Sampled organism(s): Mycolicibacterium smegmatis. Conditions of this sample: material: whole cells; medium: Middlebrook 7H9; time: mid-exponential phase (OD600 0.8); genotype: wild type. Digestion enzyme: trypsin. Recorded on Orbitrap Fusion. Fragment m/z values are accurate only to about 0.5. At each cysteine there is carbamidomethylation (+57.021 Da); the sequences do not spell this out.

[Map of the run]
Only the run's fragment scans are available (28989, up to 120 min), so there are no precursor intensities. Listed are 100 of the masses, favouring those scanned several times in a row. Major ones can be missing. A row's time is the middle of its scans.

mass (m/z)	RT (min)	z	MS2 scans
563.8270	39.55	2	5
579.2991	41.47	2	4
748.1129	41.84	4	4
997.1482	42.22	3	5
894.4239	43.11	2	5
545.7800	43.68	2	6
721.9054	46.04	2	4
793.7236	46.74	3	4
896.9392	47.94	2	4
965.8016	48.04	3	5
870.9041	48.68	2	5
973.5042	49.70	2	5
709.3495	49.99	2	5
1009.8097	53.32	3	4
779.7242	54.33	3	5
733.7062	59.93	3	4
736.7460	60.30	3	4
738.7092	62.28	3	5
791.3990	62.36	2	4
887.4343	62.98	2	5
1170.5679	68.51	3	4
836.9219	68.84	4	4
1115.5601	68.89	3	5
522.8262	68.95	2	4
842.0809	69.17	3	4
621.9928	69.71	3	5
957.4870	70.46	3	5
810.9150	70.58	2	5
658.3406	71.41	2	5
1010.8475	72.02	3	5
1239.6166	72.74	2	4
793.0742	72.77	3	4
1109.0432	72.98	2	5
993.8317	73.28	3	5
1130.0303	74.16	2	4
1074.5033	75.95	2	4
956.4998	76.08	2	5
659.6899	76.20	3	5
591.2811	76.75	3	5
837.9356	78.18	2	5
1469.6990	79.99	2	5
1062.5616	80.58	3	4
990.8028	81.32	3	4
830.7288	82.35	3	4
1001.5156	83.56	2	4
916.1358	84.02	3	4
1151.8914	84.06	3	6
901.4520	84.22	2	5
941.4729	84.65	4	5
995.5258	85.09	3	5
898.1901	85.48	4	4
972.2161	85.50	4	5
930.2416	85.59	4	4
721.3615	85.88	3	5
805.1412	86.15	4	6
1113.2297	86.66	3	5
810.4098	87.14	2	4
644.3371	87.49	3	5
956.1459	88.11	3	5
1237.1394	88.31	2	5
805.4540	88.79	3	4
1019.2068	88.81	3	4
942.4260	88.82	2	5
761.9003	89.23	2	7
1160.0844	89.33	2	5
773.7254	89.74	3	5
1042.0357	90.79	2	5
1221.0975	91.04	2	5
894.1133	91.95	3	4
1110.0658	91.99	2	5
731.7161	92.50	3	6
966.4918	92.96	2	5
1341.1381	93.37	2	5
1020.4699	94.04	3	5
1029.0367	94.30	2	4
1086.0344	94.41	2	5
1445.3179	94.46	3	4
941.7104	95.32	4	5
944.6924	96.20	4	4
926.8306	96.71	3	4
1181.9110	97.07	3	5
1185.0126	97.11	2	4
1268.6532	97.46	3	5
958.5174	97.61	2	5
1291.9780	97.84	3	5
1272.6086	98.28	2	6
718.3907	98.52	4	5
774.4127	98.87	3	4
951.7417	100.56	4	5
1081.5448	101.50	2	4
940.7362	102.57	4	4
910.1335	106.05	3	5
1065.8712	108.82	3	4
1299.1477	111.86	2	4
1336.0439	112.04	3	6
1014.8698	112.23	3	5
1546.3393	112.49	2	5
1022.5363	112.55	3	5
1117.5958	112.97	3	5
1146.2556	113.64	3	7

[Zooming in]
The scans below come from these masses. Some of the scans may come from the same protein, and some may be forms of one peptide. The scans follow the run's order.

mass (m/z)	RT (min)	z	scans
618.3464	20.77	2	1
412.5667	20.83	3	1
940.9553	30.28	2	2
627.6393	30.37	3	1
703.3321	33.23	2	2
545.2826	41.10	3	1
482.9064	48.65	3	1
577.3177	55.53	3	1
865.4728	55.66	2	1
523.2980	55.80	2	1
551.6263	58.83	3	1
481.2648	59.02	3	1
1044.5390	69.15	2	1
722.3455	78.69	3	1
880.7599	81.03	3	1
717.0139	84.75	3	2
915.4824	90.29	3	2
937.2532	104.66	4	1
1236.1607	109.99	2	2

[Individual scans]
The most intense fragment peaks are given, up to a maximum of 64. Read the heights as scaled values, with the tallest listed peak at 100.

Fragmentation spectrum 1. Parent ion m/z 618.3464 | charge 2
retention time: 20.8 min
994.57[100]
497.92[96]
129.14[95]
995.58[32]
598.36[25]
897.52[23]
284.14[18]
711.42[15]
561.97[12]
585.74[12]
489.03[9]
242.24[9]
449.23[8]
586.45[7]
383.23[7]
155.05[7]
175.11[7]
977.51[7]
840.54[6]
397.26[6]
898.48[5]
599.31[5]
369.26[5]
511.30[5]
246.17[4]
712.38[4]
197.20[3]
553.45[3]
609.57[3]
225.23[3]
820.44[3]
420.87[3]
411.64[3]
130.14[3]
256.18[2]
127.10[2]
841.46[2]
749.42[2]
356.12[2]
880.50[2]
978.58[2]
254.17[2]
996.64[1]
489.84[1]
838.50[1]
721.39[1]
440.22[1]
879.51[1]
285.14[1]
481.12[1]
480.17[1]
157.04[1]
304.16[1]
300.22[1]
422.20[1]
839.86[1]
Best candidate: LKPGEISQHAR
Probability correct: 99%
Also possible: n/a
From: Nuclease (MSMEI_0363, I7G300)
Matched peaks:
y1: 175.11
b2-NH3: 225.23
b2: 242.24
y2: 246.17
y3: 383.23
y7++: 420.87
y8++: 449.23
y9-H2O++: 489.03
y9++: 497.92
y4: 511.30
y10++: 561.97
y5: 598.36
y5 M+1: 599.31
p-H2O++: 609.57
y6: 711.42
y6 M+1: 712.38
y7: 840.54
y7 M+1: 841.46
y8-H2O: 879.51
y8: 897.52
y8 M+1: 898.48
y9-NH3: 977.51
y9-NH3 M+1: 978.58
y9: 994.57
y9 M+1: 995.58

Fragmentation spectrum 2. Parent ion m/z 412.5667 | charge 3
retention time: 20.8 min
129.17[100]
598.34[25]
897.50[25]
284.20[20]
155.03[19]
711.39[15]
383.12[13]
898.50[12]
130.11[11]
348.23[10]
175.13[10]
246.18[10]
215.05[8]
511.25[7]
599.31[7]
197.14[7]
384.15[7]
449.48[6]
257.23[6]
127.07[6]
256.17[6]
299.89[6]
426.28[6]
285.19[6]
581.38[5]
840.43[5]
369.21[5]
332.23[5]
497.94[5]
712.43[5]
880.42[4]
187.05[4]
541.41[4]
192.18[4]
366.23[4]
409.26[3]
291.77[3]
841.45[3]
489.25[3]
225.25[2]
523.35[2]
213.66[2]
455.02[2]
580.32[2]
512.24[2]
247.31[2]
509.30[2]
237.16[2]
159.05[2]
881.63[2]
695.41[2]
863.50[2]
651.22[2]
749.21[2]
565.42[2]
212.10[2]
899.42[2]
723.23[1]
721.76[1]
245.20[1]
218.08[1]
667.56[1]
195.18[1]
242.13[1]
Same neutral mass as scan 1, in a different charge state and at about the same time. Recurring here: that scan's y3, y4, y5, y6, y7, y8, y8++ and y9++.
Best candidate: LKPGEISQHAR
Probability correct: 99%
Also possible: n/a
From: Nuclease (MSMEI_0363, I7G300)
Matched peaks:
y1: 175.13
y3++: 192.18
b2-NH3: 225.25
y2: 246.18
y4++: 256.17
y3-NH3: 366.23
y3: 383.12
y8++: 449.48
y9++: 497.94
y4: 511.25
y4 M+1: 512.24
y5-H2O: 580.32
y5: 598.34
y5 M+1: 599.31
y6: 711.39
y6 M+1: 712.43
y7: 840.43
y7 M+1: 841.45
y8-NH3: 880.42
y8: 897.50
y8 M+1: 898.50

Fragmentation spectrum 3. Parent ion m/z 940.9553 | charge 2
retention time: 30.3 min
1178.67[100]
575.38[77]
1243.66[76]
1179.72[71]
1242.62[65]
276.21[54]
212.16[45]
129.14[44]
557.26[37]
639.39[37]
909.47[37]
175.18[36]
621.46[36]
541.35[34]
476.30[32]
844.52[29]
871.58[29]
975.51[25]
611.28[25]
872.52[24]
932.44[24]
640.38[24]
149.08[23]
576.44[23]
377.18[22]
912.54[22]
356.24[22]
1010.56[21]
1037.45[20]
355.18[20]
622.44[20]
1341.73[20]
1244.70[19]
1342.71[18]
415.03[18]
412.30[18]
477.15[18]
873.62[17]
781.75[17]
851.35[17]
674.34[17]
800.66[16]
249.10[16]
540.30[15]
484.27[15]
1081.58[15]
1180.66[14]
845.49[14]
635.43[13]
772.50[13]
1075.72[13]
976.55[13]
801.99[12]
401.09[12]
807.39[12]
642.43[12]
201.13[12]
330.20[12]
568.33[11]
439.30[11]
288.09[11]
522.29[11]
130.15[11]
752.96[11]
Best candidate: VTM[+15.9949]KYPAVWM[+15.9949]TGEHAK
Probability correct: 99%
Also possible: n/a
From: FeS assembly protein SufB (sufB, A0QWZ9)
Matched peaks:
y1-H2O: 129.14
b2: 201.13
b3-H2O: 330.20
y3: 355.18
b4: 476.30
y4: 484.27
y5: 541.35
b5-H2O: 621.46
b5: 639.39
y6: 642.43
b7: 807.39
y8: 975.51
y8 M+1: 976.55
y11: 1242.62

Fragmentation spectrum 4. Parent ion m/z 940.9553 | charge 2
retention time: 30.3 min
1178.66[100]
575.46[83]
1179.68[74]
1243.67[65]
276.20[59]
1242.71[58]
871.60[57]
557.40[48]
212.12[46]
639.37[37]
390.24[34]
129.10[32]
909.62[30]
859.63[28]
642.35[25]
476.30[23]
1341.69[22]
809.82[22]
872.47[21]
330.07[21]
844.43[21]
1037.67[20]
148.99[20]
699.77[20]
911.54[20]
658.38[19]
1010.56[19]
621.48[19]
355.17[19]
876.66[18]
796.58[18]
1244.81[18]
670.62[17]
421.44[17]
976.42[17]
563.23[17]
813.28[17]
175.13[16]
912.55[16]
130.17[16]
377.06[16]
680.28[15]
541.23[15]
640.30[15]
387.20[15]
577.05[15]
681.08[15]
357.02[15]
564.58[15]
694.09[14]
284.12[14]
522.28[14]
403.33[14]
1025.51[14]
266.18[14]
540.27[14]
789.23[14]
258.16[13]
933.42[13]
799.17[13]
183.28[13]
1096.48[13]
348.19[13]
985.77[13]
Same precursor as scan 3 and at about the same time. Recurring here: that scan's b4, b5, y3, y5, y6 and y11.
Best candidate: VTM[+15.9949]KYPAVWM[+15.9949]TGEHAK
Probability correct: 95%
Also possible: n/a
From: FeS assembly protein SufB (sufB, A0QWZ9)
Matched peaks:
y1-H2O: 129.10
b2-H2O: 183.28
b3-H2O: 330.07
b3: 348.19
y3: 355.17
b4: 476.30
y5: 541.23
b5-H2O: 621.48
b5: 639.37
b5 M+1: 640.30
y6: 642.35
y7: 789.23
y11: 1242.71

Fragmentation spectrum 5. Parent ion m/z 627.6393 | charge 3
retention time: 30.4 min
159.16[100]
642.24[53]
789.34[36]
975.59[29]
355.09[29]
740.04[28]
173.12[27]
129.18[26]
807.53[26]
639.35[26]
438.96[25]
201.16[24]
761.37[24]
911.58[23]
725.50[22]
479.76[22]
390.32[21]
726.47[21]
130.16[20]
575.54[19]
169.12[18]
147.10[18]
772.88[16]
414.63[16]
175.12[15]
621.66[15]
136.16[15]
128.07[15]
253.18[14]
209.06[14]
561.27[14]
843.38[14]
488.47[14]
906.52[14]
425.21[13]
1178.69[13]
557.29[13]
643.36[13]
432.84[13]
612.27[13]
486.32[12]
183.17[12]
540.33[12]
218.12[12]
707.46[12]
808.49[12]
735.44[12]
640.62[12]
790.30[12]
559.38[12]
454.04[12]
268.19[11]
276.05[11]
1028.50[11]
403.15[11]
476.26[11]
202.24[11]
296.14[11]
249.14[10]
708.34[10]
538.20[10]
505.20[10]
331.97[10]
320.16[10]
The same neutral mass as scan 3, at another charge and at about the same time. Recurring here: that scan's b2, b4, b5, b7, y3, y6 and y8.
Best candidate: VTM[+15.9949]KYPAVWM[+15.9949]TGEHAK
Probability correct: 99%
Also possible: n/a
From: FeS assembly protein SufB (sufB, A0QWZ9)
Matched peaks:
y1-H2O: 129.18
Y immonium: 136.16
y1: 147.10
W immonium: 159.16
a2: 173.12
b2-H2O: 183.17
b2: 201.16
y2: 218.12
y3: 355.09
b8++: 454.04
b4: 476.26
y8++: 488.47
y14+++: 561.27
b5: 639.35
y6: 642.24
y6 M+1: 643.36
y7: 789.34
y7 M+1: 790.30
b7: 807.53
b7 M+1: 808.49
b8: 906.52
y8: 975.59

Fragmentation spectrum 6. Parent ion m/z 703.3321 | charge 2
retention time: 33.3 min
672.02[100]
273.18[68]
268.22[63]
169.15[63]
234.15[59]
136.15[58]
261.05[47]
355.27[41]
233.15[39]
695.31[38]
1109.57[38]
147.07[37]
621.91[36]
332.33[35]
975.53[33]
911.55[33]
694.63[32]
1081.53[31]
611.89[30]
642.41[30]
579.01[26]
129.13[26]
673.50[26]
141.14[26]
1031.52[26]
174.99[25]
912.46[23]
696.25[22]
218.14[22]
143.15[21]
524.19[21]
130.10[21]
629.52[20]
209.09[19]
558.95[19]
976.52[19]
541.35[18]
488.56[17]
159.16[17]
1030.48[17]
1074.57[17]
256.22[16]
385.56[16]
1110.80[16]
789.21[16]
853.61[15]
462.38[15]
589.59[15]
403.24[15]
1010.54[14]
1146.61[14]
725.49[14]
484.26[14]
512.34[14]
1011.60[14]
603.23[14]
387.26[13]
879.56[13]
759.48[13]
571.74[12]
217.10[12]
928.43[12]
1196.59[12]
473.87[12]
Against scan 3, the neutral mass is about 475.25 Da lighter. Shared peaks include that scan's y3, y4, y5, y6 and y8. Moved by the same mass: scan 3's b7 to 332.33 (b3 here).
Best candidate: YPAVWM[+15.9949]TGEHAK
Probability correct: 99%
Also possible: n/a
From: FeS assembly protein SufB (sufB, A0QWZ9)
Matched peaks:
y1-H2O: 129.13
y1: 147.07
W immonium: 159.16
y2: 218.14
a2: 233.15
b2: 261.05
b3: 332.33
y3: 355.27
a4: 403.24
y4: 484.26
y8++: 488.56
y5: 541.35
y11++: 621.91
y6: 642.41
p-H2O++: 694.63
p-NH3++: 695.31
y7: 789.21
y8: 975.53
y8 M+1: 976.52
y9: 1074.57

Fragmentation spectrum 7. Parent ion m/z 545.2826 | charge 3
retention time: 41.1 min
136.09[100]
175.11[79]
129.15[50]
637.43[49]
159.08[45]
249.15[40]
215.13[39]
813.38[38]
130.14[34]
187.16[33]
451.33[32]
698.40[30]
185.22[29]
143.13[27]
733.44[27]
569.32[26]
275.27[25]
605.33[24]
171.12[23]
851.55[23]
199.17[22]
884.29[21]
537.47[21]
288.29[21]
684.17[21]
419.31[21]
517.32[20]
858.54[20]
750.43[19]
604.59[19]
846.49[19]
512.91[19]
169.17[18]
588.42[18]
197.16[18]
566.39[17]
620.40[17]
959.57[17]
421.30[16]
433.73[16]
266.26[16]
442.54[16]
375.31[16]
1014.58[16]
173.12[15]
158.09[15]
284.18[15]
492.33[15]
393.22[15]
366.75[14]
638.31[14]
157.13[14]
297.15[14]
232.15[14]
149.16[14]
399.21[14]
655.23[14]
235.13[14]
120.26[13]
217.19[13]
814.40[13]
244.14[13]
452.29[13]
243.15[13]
Best candidate: KPGEHAYTIADYIR
Probability correct: 99%
Also possible: n/a
From: non-specific serine/threonine protein kinase (MSMEI_5361, I7G7W9)
Matched peaks:
Y immonium: 136.09
y1-H2O: 157.13
y1: 175.11
b3-NH3: 266.26
b5++: 275.27
y2: 288.29
b8-H2O++: 433.73
y3: 451.33
y3 M+1: 452.29
y4: 566.39
b6: 620.40
y5: 637.43
y5 M+1: 638.31
y6-NH3: 733.44
y6: 750.43
y7: 851.55
y8: 1014.58

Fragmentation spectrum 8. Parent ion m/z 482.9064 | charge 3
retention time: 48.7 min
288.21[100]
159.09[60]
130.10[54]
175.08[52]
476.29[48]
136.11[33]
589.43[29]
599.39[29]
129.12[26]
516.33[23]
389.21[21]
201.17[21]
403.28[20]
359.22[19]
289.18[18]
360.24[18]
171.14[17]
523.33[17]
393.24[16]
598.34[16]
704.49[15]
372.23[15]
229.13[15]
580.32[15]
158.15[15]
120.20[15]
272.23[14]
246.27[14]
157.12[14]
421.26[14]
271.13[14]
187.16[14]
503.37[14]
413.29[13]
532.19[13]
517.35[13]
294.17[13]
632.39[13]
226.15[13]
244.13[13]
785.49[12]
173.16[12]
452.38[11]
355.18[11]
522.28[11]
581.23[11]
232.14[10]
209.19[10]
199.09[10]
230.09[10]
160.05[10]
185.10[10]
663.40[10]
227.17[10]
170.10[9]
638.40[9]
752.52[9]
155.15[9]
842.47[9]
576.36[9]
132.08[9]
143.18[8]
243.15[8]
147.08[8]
Best candidate: KNEPEWM[+15.9949]LDIR
Probability correct: 99%
Also possible: n/a
From: FeS assembly protein SufB (sufB, A0QWZ9)
Matched peaks:
y1-H2O: 157.12
y1-NH3: 158.15
W immonium: 159.09
y1: 175.08
b2: 243.15
y2: 288.21
b3-NH3: 355.18
b3: 372.23
y3: 403.28
y4: 516.33
b9++ or b5-H2O: 580.32
b5: 598.34
y5: 663.40

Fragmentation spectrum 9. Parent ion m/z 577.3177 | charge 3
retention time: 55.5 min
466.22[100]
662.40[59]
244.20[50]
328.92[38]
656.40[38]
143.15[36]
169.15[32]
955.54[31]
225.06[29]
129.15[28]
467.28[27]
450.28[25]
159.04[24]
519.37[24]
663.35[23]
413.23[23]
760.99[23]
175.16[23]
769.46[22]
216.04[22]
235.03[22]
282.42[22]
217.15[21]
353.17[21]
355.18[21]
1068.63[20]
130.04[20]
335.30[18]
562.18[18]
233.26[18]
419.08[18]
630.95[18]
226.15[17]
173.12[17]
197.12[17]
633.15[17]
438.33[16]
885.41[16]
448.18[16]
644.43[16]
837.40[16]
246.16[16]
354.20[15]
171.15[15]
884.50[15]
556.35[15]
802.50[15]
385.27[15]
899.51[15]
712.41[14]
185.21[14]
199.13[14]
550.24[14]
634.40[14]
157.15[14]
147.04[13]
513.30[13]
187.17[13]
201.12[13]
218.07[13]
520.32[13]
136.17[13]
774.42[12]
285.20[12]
Best candidate: HSQIPVIADIHFQPK
Probability correct: 99%
Also possible: n/a
From: 4-hydroxy-3-methylbut-2-en-1-yl diphosphate synthase (flavodoxin) (ispG, I7G6W8)
Matched peaks:
y1-H2O: 129.15
y1: 147.04
a2: 197.12
b2: 225.06
y2: 244.20
b5++: 282.42
y5++: 328.92
b3: 353.17
y3-NH3: 355.18
y6++: 385.27
b4: 466.22
b4 M+1: 467.28
y4: 519.37
y11++: 633.15
a6: 634.40
y5: 656.40
b6: 662.40
b6 M+1: 663.35
y6: 769.46
y7: 884.50
y8: 955.54
y9: 1068.63

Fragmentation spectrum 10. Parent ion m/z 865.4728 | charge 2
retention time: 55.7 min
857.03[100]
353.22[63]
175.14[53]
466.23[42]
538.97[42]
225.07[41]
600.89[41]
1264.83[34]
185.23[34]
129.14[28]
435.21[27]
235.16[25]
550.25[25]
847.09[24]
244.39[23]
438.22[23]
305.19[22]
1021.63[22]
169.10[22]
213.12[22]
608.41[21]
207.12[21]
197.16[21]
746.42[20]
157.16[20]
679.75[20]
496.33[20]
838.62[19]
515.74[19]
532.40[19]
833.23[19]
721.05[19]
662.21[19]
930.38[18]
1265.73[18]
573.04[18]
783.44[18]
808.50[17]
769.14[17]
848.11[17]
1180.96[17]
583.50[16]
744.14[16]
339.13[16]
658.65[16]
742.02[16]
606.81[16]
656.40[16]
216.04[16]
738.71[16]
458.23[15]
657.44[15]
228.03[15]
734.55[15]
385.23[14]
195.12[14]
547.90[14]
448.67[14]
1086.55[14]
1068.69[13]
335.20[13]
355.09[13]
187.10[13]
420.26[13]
Same neutral mass as scan 9, in a different charge state and at about the same time. Recurring here: scan 9's b2, b3, b4, b6, y2, y5 and y9.
Best candidate: HSQIPVIADIHFQPK
Probability correct: 99%
Also possible: n/a
From: 4-hydroxy-3-methylbut-2-en-1-yl diphosphate synthase (flavodoxin) (ispG, I7G6W8)
Matched peaks:
y1-H2O: 129.14
a2: 197.16
b2-H2O: 207.12
b2: 225.07
y2: 244.39
b3-H2O: 335.20
b3: 353.22
a4: 438.22
b4: 466.23
y5: 656.40
b6: 662.21
y9: 1068.69
y11: 1264.83
y11 M+1: 1265.73

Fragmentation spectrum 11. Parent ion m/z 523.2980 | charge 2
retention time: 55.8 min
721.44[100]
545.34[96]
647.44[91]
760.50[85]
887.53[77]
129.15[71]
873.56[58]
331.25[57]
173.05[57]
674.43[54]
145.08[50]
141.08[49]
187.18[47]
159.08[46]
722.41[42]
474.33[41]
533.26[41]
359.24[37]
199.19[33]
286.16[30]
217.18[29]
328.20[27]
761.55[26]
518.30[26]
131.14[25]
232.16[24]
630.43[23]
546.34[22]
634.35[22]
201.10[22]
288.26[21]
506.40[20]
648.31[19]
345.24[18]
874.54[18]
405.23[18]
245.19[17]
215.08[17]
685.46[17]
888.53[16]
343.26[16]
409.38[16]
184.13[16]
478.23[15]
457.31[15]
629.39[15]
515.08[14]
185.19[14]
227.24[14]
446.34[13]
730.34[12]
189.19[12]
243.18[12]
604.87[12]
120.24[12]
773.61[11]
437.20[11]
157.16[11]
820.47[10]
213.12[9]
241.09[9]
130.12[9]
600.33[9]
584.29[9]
Best candidate: TALLELTER
Probability correct: 99%
Also possible: n/a
From: Nuclease (MSMEI_0363, I7G300)
Matched peaks:
a2: 145.08
y1-H2O: 157.16
b2: 173.05
b3: 286.16
y3: 405.23
y4: 518.30
y5-H2O: 629.39
y5: 647.44
y5 M+1: 648.31
y6: 760.50
y6 M+1: 761.55
y7: 873.56
y7 M+1: 874.54

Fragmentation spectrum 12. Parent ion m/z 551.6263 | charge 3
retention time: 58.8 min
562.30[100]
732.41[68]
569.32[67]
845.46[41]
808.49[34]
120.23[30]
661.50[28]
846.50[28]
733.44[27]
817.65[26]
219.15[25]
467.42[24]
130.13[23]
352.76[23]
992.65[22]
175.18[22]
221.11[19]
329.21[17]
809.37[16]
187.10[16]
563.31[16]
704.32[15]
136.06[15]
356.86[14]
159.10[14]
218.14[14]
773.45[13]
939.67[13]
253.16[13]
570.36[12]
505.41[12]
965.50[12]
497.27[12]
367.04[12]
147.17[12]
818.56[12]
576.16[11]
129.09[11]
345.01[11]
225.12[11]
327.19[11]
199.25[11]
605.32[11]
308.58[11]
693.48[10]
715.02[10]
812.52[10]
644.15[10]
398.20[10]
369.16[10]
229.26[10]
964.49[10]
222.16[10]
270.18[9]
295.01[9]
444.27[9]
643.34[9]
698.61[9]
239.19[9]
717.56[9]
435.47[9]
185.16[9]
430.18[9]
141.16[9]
Best candidate: LRPSDYIFVGGTEAK
Probability correct: 99%
Also possible: n/a
From: Nuclease (MSMEI_0363, I7G300)
Matched peaks:
F immonium: 120.23
y1-NH3: 130.13
Y immonium: 136.06
y1: 147.17
y2: 218.14
b2-NH3 or y5++: 253.16
b2: 270.18
y3-H2O: 329.21
y5: 505.41
y6: 562.30
y6 M+1: 563.31
b5: 569.32
b5 M+1: 570.36
y12++: 644.15
b6: 732.41
b6 M+1: 733.44
y8: 808.49
y8 M+1: 809.37
b7: 845.46
b7 M+1: 846.50
b8: 992.65

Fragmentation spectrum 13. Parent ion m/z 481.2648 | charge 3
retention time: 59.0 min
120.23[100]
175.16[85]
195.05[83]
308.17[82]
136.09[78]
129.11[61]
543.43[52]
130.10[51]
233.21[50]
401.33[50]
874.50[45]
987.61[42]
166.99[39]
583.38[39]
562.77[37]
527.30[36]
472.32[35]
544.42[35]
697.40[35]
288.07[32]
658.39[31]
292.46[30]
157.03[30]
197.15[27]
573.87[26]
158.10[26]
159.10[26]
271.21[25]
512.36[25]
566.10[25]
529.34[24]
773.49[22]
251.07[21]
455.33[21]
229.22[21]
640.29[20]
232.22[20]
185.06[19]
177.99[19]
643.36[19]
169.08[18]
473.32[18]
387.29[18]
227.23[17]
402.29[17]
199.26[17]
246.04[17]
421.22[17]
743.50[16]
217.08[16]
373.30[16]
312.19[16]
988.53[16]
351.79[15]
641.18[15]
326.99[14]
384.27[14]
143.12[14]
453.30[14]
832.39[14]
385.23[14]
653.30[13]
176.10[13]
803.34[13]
Best candidate: FLGHLTDEQLLR
Probability correct: 99%
Also possible: n/a
From: Luciferase-like domain-containing protein (MSMEG_5592, A0R3T9)
Matched peaks:
F immonium: 120.23
y1: 175.16
a2: 233.21
y2-NH3: 271.21
y6++: 387.29
y3: 401.33
y3 M+1: 402.29
b4: 455.33
y4-NH3 or b9-H2O++: 512.36
y4: 529.34
y9++: 562.77
y5: 658.39
y6: 773.49
y7: 874.50
y8: 987.61
y8 M+1: 988.53

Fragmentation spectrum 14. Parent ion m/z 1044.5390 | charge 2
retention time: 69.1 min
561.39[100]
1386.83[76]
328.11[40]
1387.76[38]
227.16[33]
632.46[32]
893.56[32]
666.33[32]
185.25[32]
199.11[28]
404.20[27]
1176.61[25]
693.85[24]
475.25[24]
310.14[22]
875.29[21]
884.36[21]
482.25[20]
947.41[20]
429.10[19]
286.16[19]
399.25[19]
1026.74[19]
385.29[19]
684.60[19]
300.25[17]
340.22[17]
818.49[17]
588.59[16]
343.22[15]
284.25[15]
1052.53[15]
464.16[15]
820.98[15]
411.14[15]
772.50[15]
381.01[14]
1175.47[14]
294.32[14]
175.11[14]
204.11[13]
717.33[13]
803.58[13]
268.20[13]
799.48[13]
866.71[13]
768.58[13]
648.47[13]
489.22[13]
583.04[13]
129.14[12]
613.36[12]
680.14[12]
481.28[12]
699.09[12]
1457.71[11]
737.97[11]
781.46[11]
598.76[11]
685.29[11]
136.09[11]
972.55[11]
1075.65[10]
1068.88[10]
Best candidate: TTTPETAPLTQEETIASLGK
Probability correct: 98%
Also possible: n/a
From: FeS assembly protein SufB (sufB, A0QWZ9)
Matched peaks:
y1-H2O: 129.14
a2: 175.11
y2: 204.11
b3-H2O: 286.16
y3-NH3: 300.25
y4: 404.20
y5: 475.25
y13++: 693.85
b8: 799.48
y8: 818.49
y9: 947.41
y10: 1075.65
y11: 1176.61
y13: 1386.83
y13 M+1: 1387.76
y14: 1457.71

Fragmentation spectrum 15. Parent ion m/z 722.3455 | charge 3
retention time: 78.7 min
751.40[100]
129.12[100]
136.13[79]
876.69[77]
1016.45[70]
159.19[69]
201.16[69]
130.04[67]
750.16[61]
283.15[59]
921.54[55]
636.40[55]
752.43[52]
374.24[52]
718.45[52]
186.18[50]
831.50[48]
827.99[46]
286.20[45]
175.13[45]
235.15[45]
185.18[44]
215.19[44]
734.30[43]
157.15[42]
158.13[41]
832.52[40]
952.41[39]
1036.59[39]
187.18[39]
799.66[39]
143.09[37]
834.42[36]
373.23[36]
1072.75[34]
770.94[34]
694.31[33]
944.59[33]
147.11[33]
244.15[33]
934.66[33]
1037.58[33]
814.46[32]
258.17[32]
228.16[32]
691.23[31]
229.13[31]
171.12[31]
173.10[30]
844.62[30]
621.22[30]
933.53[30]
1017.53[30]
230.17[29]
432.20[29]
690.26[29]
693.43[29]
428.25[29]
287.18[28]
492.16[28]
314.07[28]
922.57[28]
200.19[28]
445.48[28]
Best candidate: KPM[+15.9949]PTWGSDLDGIDFDNIK
Probability correct: 99%
Also possible: n/a
From: FeS assembly protein SufB (sufB, A0QWZ9)
Matched peaks:
y1-H2O: 129.12
y1: 147.11
W immonium: 159.19
b5++: 286.20
b3: 373.23
y3: 374.24
y5: 636.40
y6: 751.40
y6 M+1: 752.43
b7: 814.46
y8: 921.54
y8 M+1: 922.57
b9: 1016.45
b9 M+1: 1017.53
y9: 1036.59

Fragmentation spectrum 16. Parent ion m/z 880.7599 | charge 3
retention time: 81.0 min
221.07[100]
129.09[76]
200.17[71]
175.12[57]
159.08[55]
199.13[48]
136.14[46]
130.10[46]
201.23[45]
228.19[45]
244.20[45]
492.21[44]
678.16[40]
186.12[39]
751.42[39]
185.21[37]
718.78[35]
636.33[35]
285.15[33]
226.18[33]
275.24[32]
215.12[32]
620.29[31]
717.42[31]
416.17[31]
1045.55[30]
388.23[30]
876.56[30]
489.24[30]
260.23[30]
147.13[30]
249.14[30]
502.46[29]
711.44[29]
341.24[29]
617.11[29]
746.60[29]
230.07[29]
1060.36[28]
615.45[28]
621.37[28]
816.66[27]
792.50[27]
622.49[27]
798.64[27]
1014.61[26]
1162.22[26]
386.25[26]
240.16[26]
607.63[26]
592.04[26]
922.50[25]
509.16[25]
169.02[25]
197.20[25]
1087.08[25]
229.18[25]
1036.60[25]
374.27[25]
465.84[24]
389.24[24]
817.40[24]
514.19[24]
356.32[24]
Against scan 15, this peptide measures about 475.24 Da heavier. The peaks in common include that scan's y1, y3, y5, y6 and y9.
Best candidate: TFDKKPMPTWGSDLDGIDFDNIK
Probability correct: 99%
Also possible: n/a
From: FeS assembly protein SufB (sufB, A0QWZ9)
Matched peaks:
y1-H2O: 129.09
y1: 147.13
W immonium: 159.08
a2: 221.07
b2: 249.14
y2: 260.23
y3-H2O: 356.32
y3: 374.27
y4: 489.24
b4: 492.21
b10++: 617.11
b5: 620.29
y5: 636.33
b6: 717.42
b13++: 746.60
y6: 751.42
y9: 1036.60

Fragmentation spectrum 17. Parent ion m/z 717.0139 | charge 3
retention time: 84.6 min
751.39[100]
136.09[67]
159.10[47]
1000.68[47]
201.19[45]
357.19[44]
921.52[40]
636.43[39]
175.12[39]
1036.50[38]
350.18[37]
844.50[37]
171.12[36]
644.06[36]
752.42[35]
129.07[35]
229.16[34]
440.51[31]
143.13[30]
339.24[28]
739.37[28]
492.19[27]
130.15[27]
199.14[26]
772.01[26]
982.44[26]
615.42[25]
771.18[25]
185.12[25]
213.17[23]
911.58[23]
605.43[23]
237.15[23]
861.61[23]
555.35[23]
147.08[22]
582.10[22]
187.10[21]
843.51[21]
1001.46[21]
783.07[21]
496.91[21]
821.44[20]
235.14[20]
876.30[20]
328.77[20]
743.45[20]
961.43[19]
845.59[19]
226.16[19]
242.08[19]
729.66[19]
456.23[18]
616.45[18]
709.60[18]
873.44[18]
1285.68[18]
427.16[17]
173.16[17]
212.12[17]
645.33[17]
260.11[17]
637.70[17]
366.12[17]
Compared with scan 15, the neutral mass is about 15.99 Da lighter. The peaks in common include scan 15's y1, y5, y6, y8 and y9. Moved by the same mass: scan 15's b3 to 357.19.
Best candidate: KPMPTWGSDLDGIDFDNIK
Probability correct: 99%
Also possible: n/a
From: FeS assembly protein SufB (sufB, A0QWZ9)
Matched peaks:
y1-H2O: 129.07
y1: 147.08
W immonium: 159.10
b2: 226.16
y2: 260.11
b3-H2O: 339.24
b3: 357.19
b5: 555.35
y5: 636.43
y6: 751.39
y6 M+1: 752.42
y8: 921.52
b9-H2O: 982.44
y9: 1036.50
b12: 1285.68

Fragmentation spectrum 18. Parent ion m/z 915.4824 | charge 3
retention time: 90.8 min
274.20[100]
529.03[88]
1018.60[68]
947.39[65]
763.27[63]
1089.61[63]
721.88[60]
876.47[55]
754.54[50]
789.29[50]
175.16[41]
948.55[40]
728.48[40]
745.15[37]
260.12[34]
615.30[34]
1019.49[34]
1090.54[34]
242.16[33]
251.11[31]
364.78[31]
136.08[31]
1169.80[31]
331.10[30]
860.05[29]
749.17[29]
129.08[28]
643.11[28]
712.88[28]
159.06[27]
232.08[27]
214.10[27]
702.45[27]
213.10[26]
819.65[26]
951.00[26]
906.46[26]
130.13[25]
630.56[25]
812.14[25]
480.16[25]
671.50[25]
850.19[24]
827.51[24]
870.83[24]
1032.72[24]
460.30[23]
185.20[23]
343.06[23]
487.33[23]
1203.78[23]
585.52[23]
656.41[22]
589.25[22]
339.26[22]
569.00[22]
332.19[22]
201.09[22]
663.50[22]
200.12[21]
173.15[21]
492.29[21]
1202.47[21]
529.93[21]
Best candidate: SDASAPNARPVASVTAASIAEFGELRR selected as M+1
Probability correct: 65%
Also possible: anything else 35%
From: Nuclease (MSMEI_0363, I7G300), if the peptide is right
Matched peaks:
y1: 175.16
b3: 274.20
y2: 331.10
b4-H2O: 343.06
b6: 529.03
b6 M+1: 529.93
y10++: 589.25
y5: 630.56
b7: 643.11
b15++: 712.88
b18++: 827.51
y7: 906.46

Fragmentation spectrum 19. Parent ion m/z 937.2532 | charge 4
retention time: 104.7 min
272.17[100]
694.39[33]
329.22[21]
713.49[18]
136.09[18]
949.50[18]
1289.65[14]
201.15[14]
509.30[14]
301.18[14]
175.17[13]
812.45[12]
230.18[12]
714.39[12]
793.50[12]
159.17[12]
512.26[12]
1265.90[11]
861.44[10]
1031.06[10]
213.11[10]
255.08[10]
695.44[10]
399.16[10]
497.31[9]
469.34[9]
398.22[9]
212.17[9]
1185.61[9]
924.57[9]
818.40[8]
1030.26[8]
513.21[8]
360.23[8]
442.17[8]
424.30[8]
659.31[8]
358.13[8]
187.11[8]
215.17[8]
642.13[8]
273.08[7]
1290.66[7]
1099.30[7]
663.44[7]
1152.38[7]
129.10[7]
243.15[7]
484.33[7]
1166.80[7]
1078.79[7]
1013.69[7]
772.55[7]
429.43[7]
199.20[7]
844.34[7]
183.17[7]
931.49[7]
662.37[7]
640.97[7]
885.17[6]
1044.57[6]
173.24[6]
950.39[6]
Best candidate: RAEDLGYNVIVVPDHLGAPAPFPTLTAIAAATDTIR
Probability correct: 75%
Also possible: LYVATTDPRGSRMVTVNIETAQIESTVWIGAPIR selected as M+1 15%
From: Luciferase-like domain-containing protein (MSMEG_5592, A0R3T9), if the peptide is right
Matched peaks for the first candidate:
a1: 129.10
Y immonium: 136.09
y1: 175.17
a3: 329.22
b6: 642.13
y6-NH3 or y13++: 659.31
y8: 818.40
y9: 931.49
y19++: 949.50
b20++: 1044.57
b22++: 1166.80
b24++: 1265.90

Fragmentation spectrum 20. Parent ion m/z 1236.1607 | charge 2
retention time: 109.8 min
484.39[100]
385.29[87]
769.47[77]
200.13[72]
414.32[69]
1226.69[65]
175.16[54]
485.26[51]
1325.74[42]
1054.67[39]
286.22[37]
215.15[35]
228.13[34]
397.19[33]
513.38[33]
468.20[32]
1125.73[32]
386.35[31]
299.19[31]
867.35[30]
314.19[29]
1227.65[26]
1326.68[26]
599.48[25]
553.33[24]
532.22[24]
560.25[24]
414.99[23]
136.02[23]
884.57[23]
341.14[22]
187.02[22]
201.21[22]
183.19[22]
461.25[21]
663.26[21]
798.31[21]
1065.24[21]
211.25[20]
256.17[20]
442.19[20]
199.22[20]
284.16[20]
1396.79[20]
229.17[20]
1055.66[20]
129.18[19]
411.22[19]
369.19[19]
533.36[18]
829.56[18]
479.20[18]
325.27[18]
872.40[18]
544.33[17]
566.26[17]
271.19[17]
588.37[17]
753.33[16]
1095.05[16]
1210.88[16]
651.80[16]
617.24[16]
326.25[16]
Best candidate: AQVDVYTLANAVTAGLDGLDVPLR
Probability correct: 99%
Also possible: n/a
From: 4-hydroxy-3-methylbut-2-en-1-yl diphosphate synthase (flavodoxin) (ispG, I7G6W8)
Matched peaks:
Y immonium: 136.02
y1: 175.16
b2-NH3: 183.19
b2: 200.13
a3 or y2-NH3: 271.19
b3: 299.19
y3: 385.29
y3 M+1: 386.35
b4-NH3: 397.19
b4: 414.32
y4: 484.39
b5: 513.38
y5: 599.48
y7: 769.47
b8-H2O: 872.40
y8: 884.57
y10: 1054.67
y10 M+1: 1055.66
y11: 1125.73
y12: 1226.69
y13: 1325.74
y13 M+1: 1326.68
y14: 1396.79

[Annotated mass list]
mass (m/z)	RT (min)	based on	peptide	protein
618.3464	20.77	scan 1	LKPGEISQHAR	Nuclease (I7G300)
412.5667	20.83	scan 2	LKPGEISQHAR	Nuclease (I7G300)
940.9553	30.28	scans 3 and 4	VTM[+15.9949]KYPAVWM[+15.9949]TGEHAK	sufB
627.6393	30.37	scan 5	VTM[+15.9949]KYPAVWM[+15.9949]TGEHAK	sufB
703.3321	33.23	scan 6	YPAVWM[+15.9949]TGEHAK	sufB
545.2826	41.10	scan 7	KPGEHAYTIADYIR	non-specific serine/threonine protein kinase (I7G7W9)
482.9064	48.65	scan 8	KNEPEWM[+15.9949]LDIR	sufB
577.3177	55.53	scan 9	HSQIPVIADIHFQPK	ispG
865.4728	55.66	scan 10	HSQIPVIADIHFQPK	ispG
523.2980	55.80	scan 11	TALLELTER	Nuclease (I7G300)
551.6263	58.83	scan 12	LRPSDYIFVGGTEAK	Nuclease (I7G300)
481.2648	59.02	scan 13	FLGHLTDEQLLR	Luciferase-like domain-containing protein (A0R3T9)
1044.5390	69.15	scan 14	TTTPETAPLTQEETIASLGK	sufB
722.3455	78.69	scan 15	KPM[+15.9949]PTWGSDLDGIDFDNIK	sufB
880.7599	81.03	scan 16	TFDKKPMPTWGSDLDGIDFDNIK	sufB
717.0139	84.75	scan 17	KPMPTWGSDLDGIDFDNIK	sufB
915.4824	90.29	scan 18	SDASAPNARPVASVTAASIAEFGELRR selected as M+1 (uncertain)	Nuclease (I7G300), if the peptide is right
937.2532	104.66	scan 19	RAEDLGYNVIVVPDHLGAPAPFPTLTAIAAATDTIR (uncertain)	Luciferase-like domain-containing protein (A0R3T9), if the peptide is right
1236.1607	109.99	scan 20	AQVDVYTLANAVTAGLDGLDVPLR	ispG

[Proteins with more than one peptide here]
- Scans 1, 2, 11 and 12: 3 peptides of Nuclease (MSMEI_0363, I7G300). These scans cover residues 606-620 and 734-753 of its 1118 residues. Scan 18 may belong here too.
- Scans 3, 4, 5, 6, 8, 14, 15, 16 and 17: 6 peptides of FeS assembly protein SufB (sufB, A0QWZ9). These scans cover residues 2-21, 52-62, 68-90 and 307-322 of its 477 residues.
- Scans 9, 10 and 20: 2 peptides of 4-hydroxy-3-methylbut-2-en-1-yl diphosphate synthase (flavodoxin) (ispG, I7G6W8). These scans cover residues 88-102 and 287-310 of its 388 residues.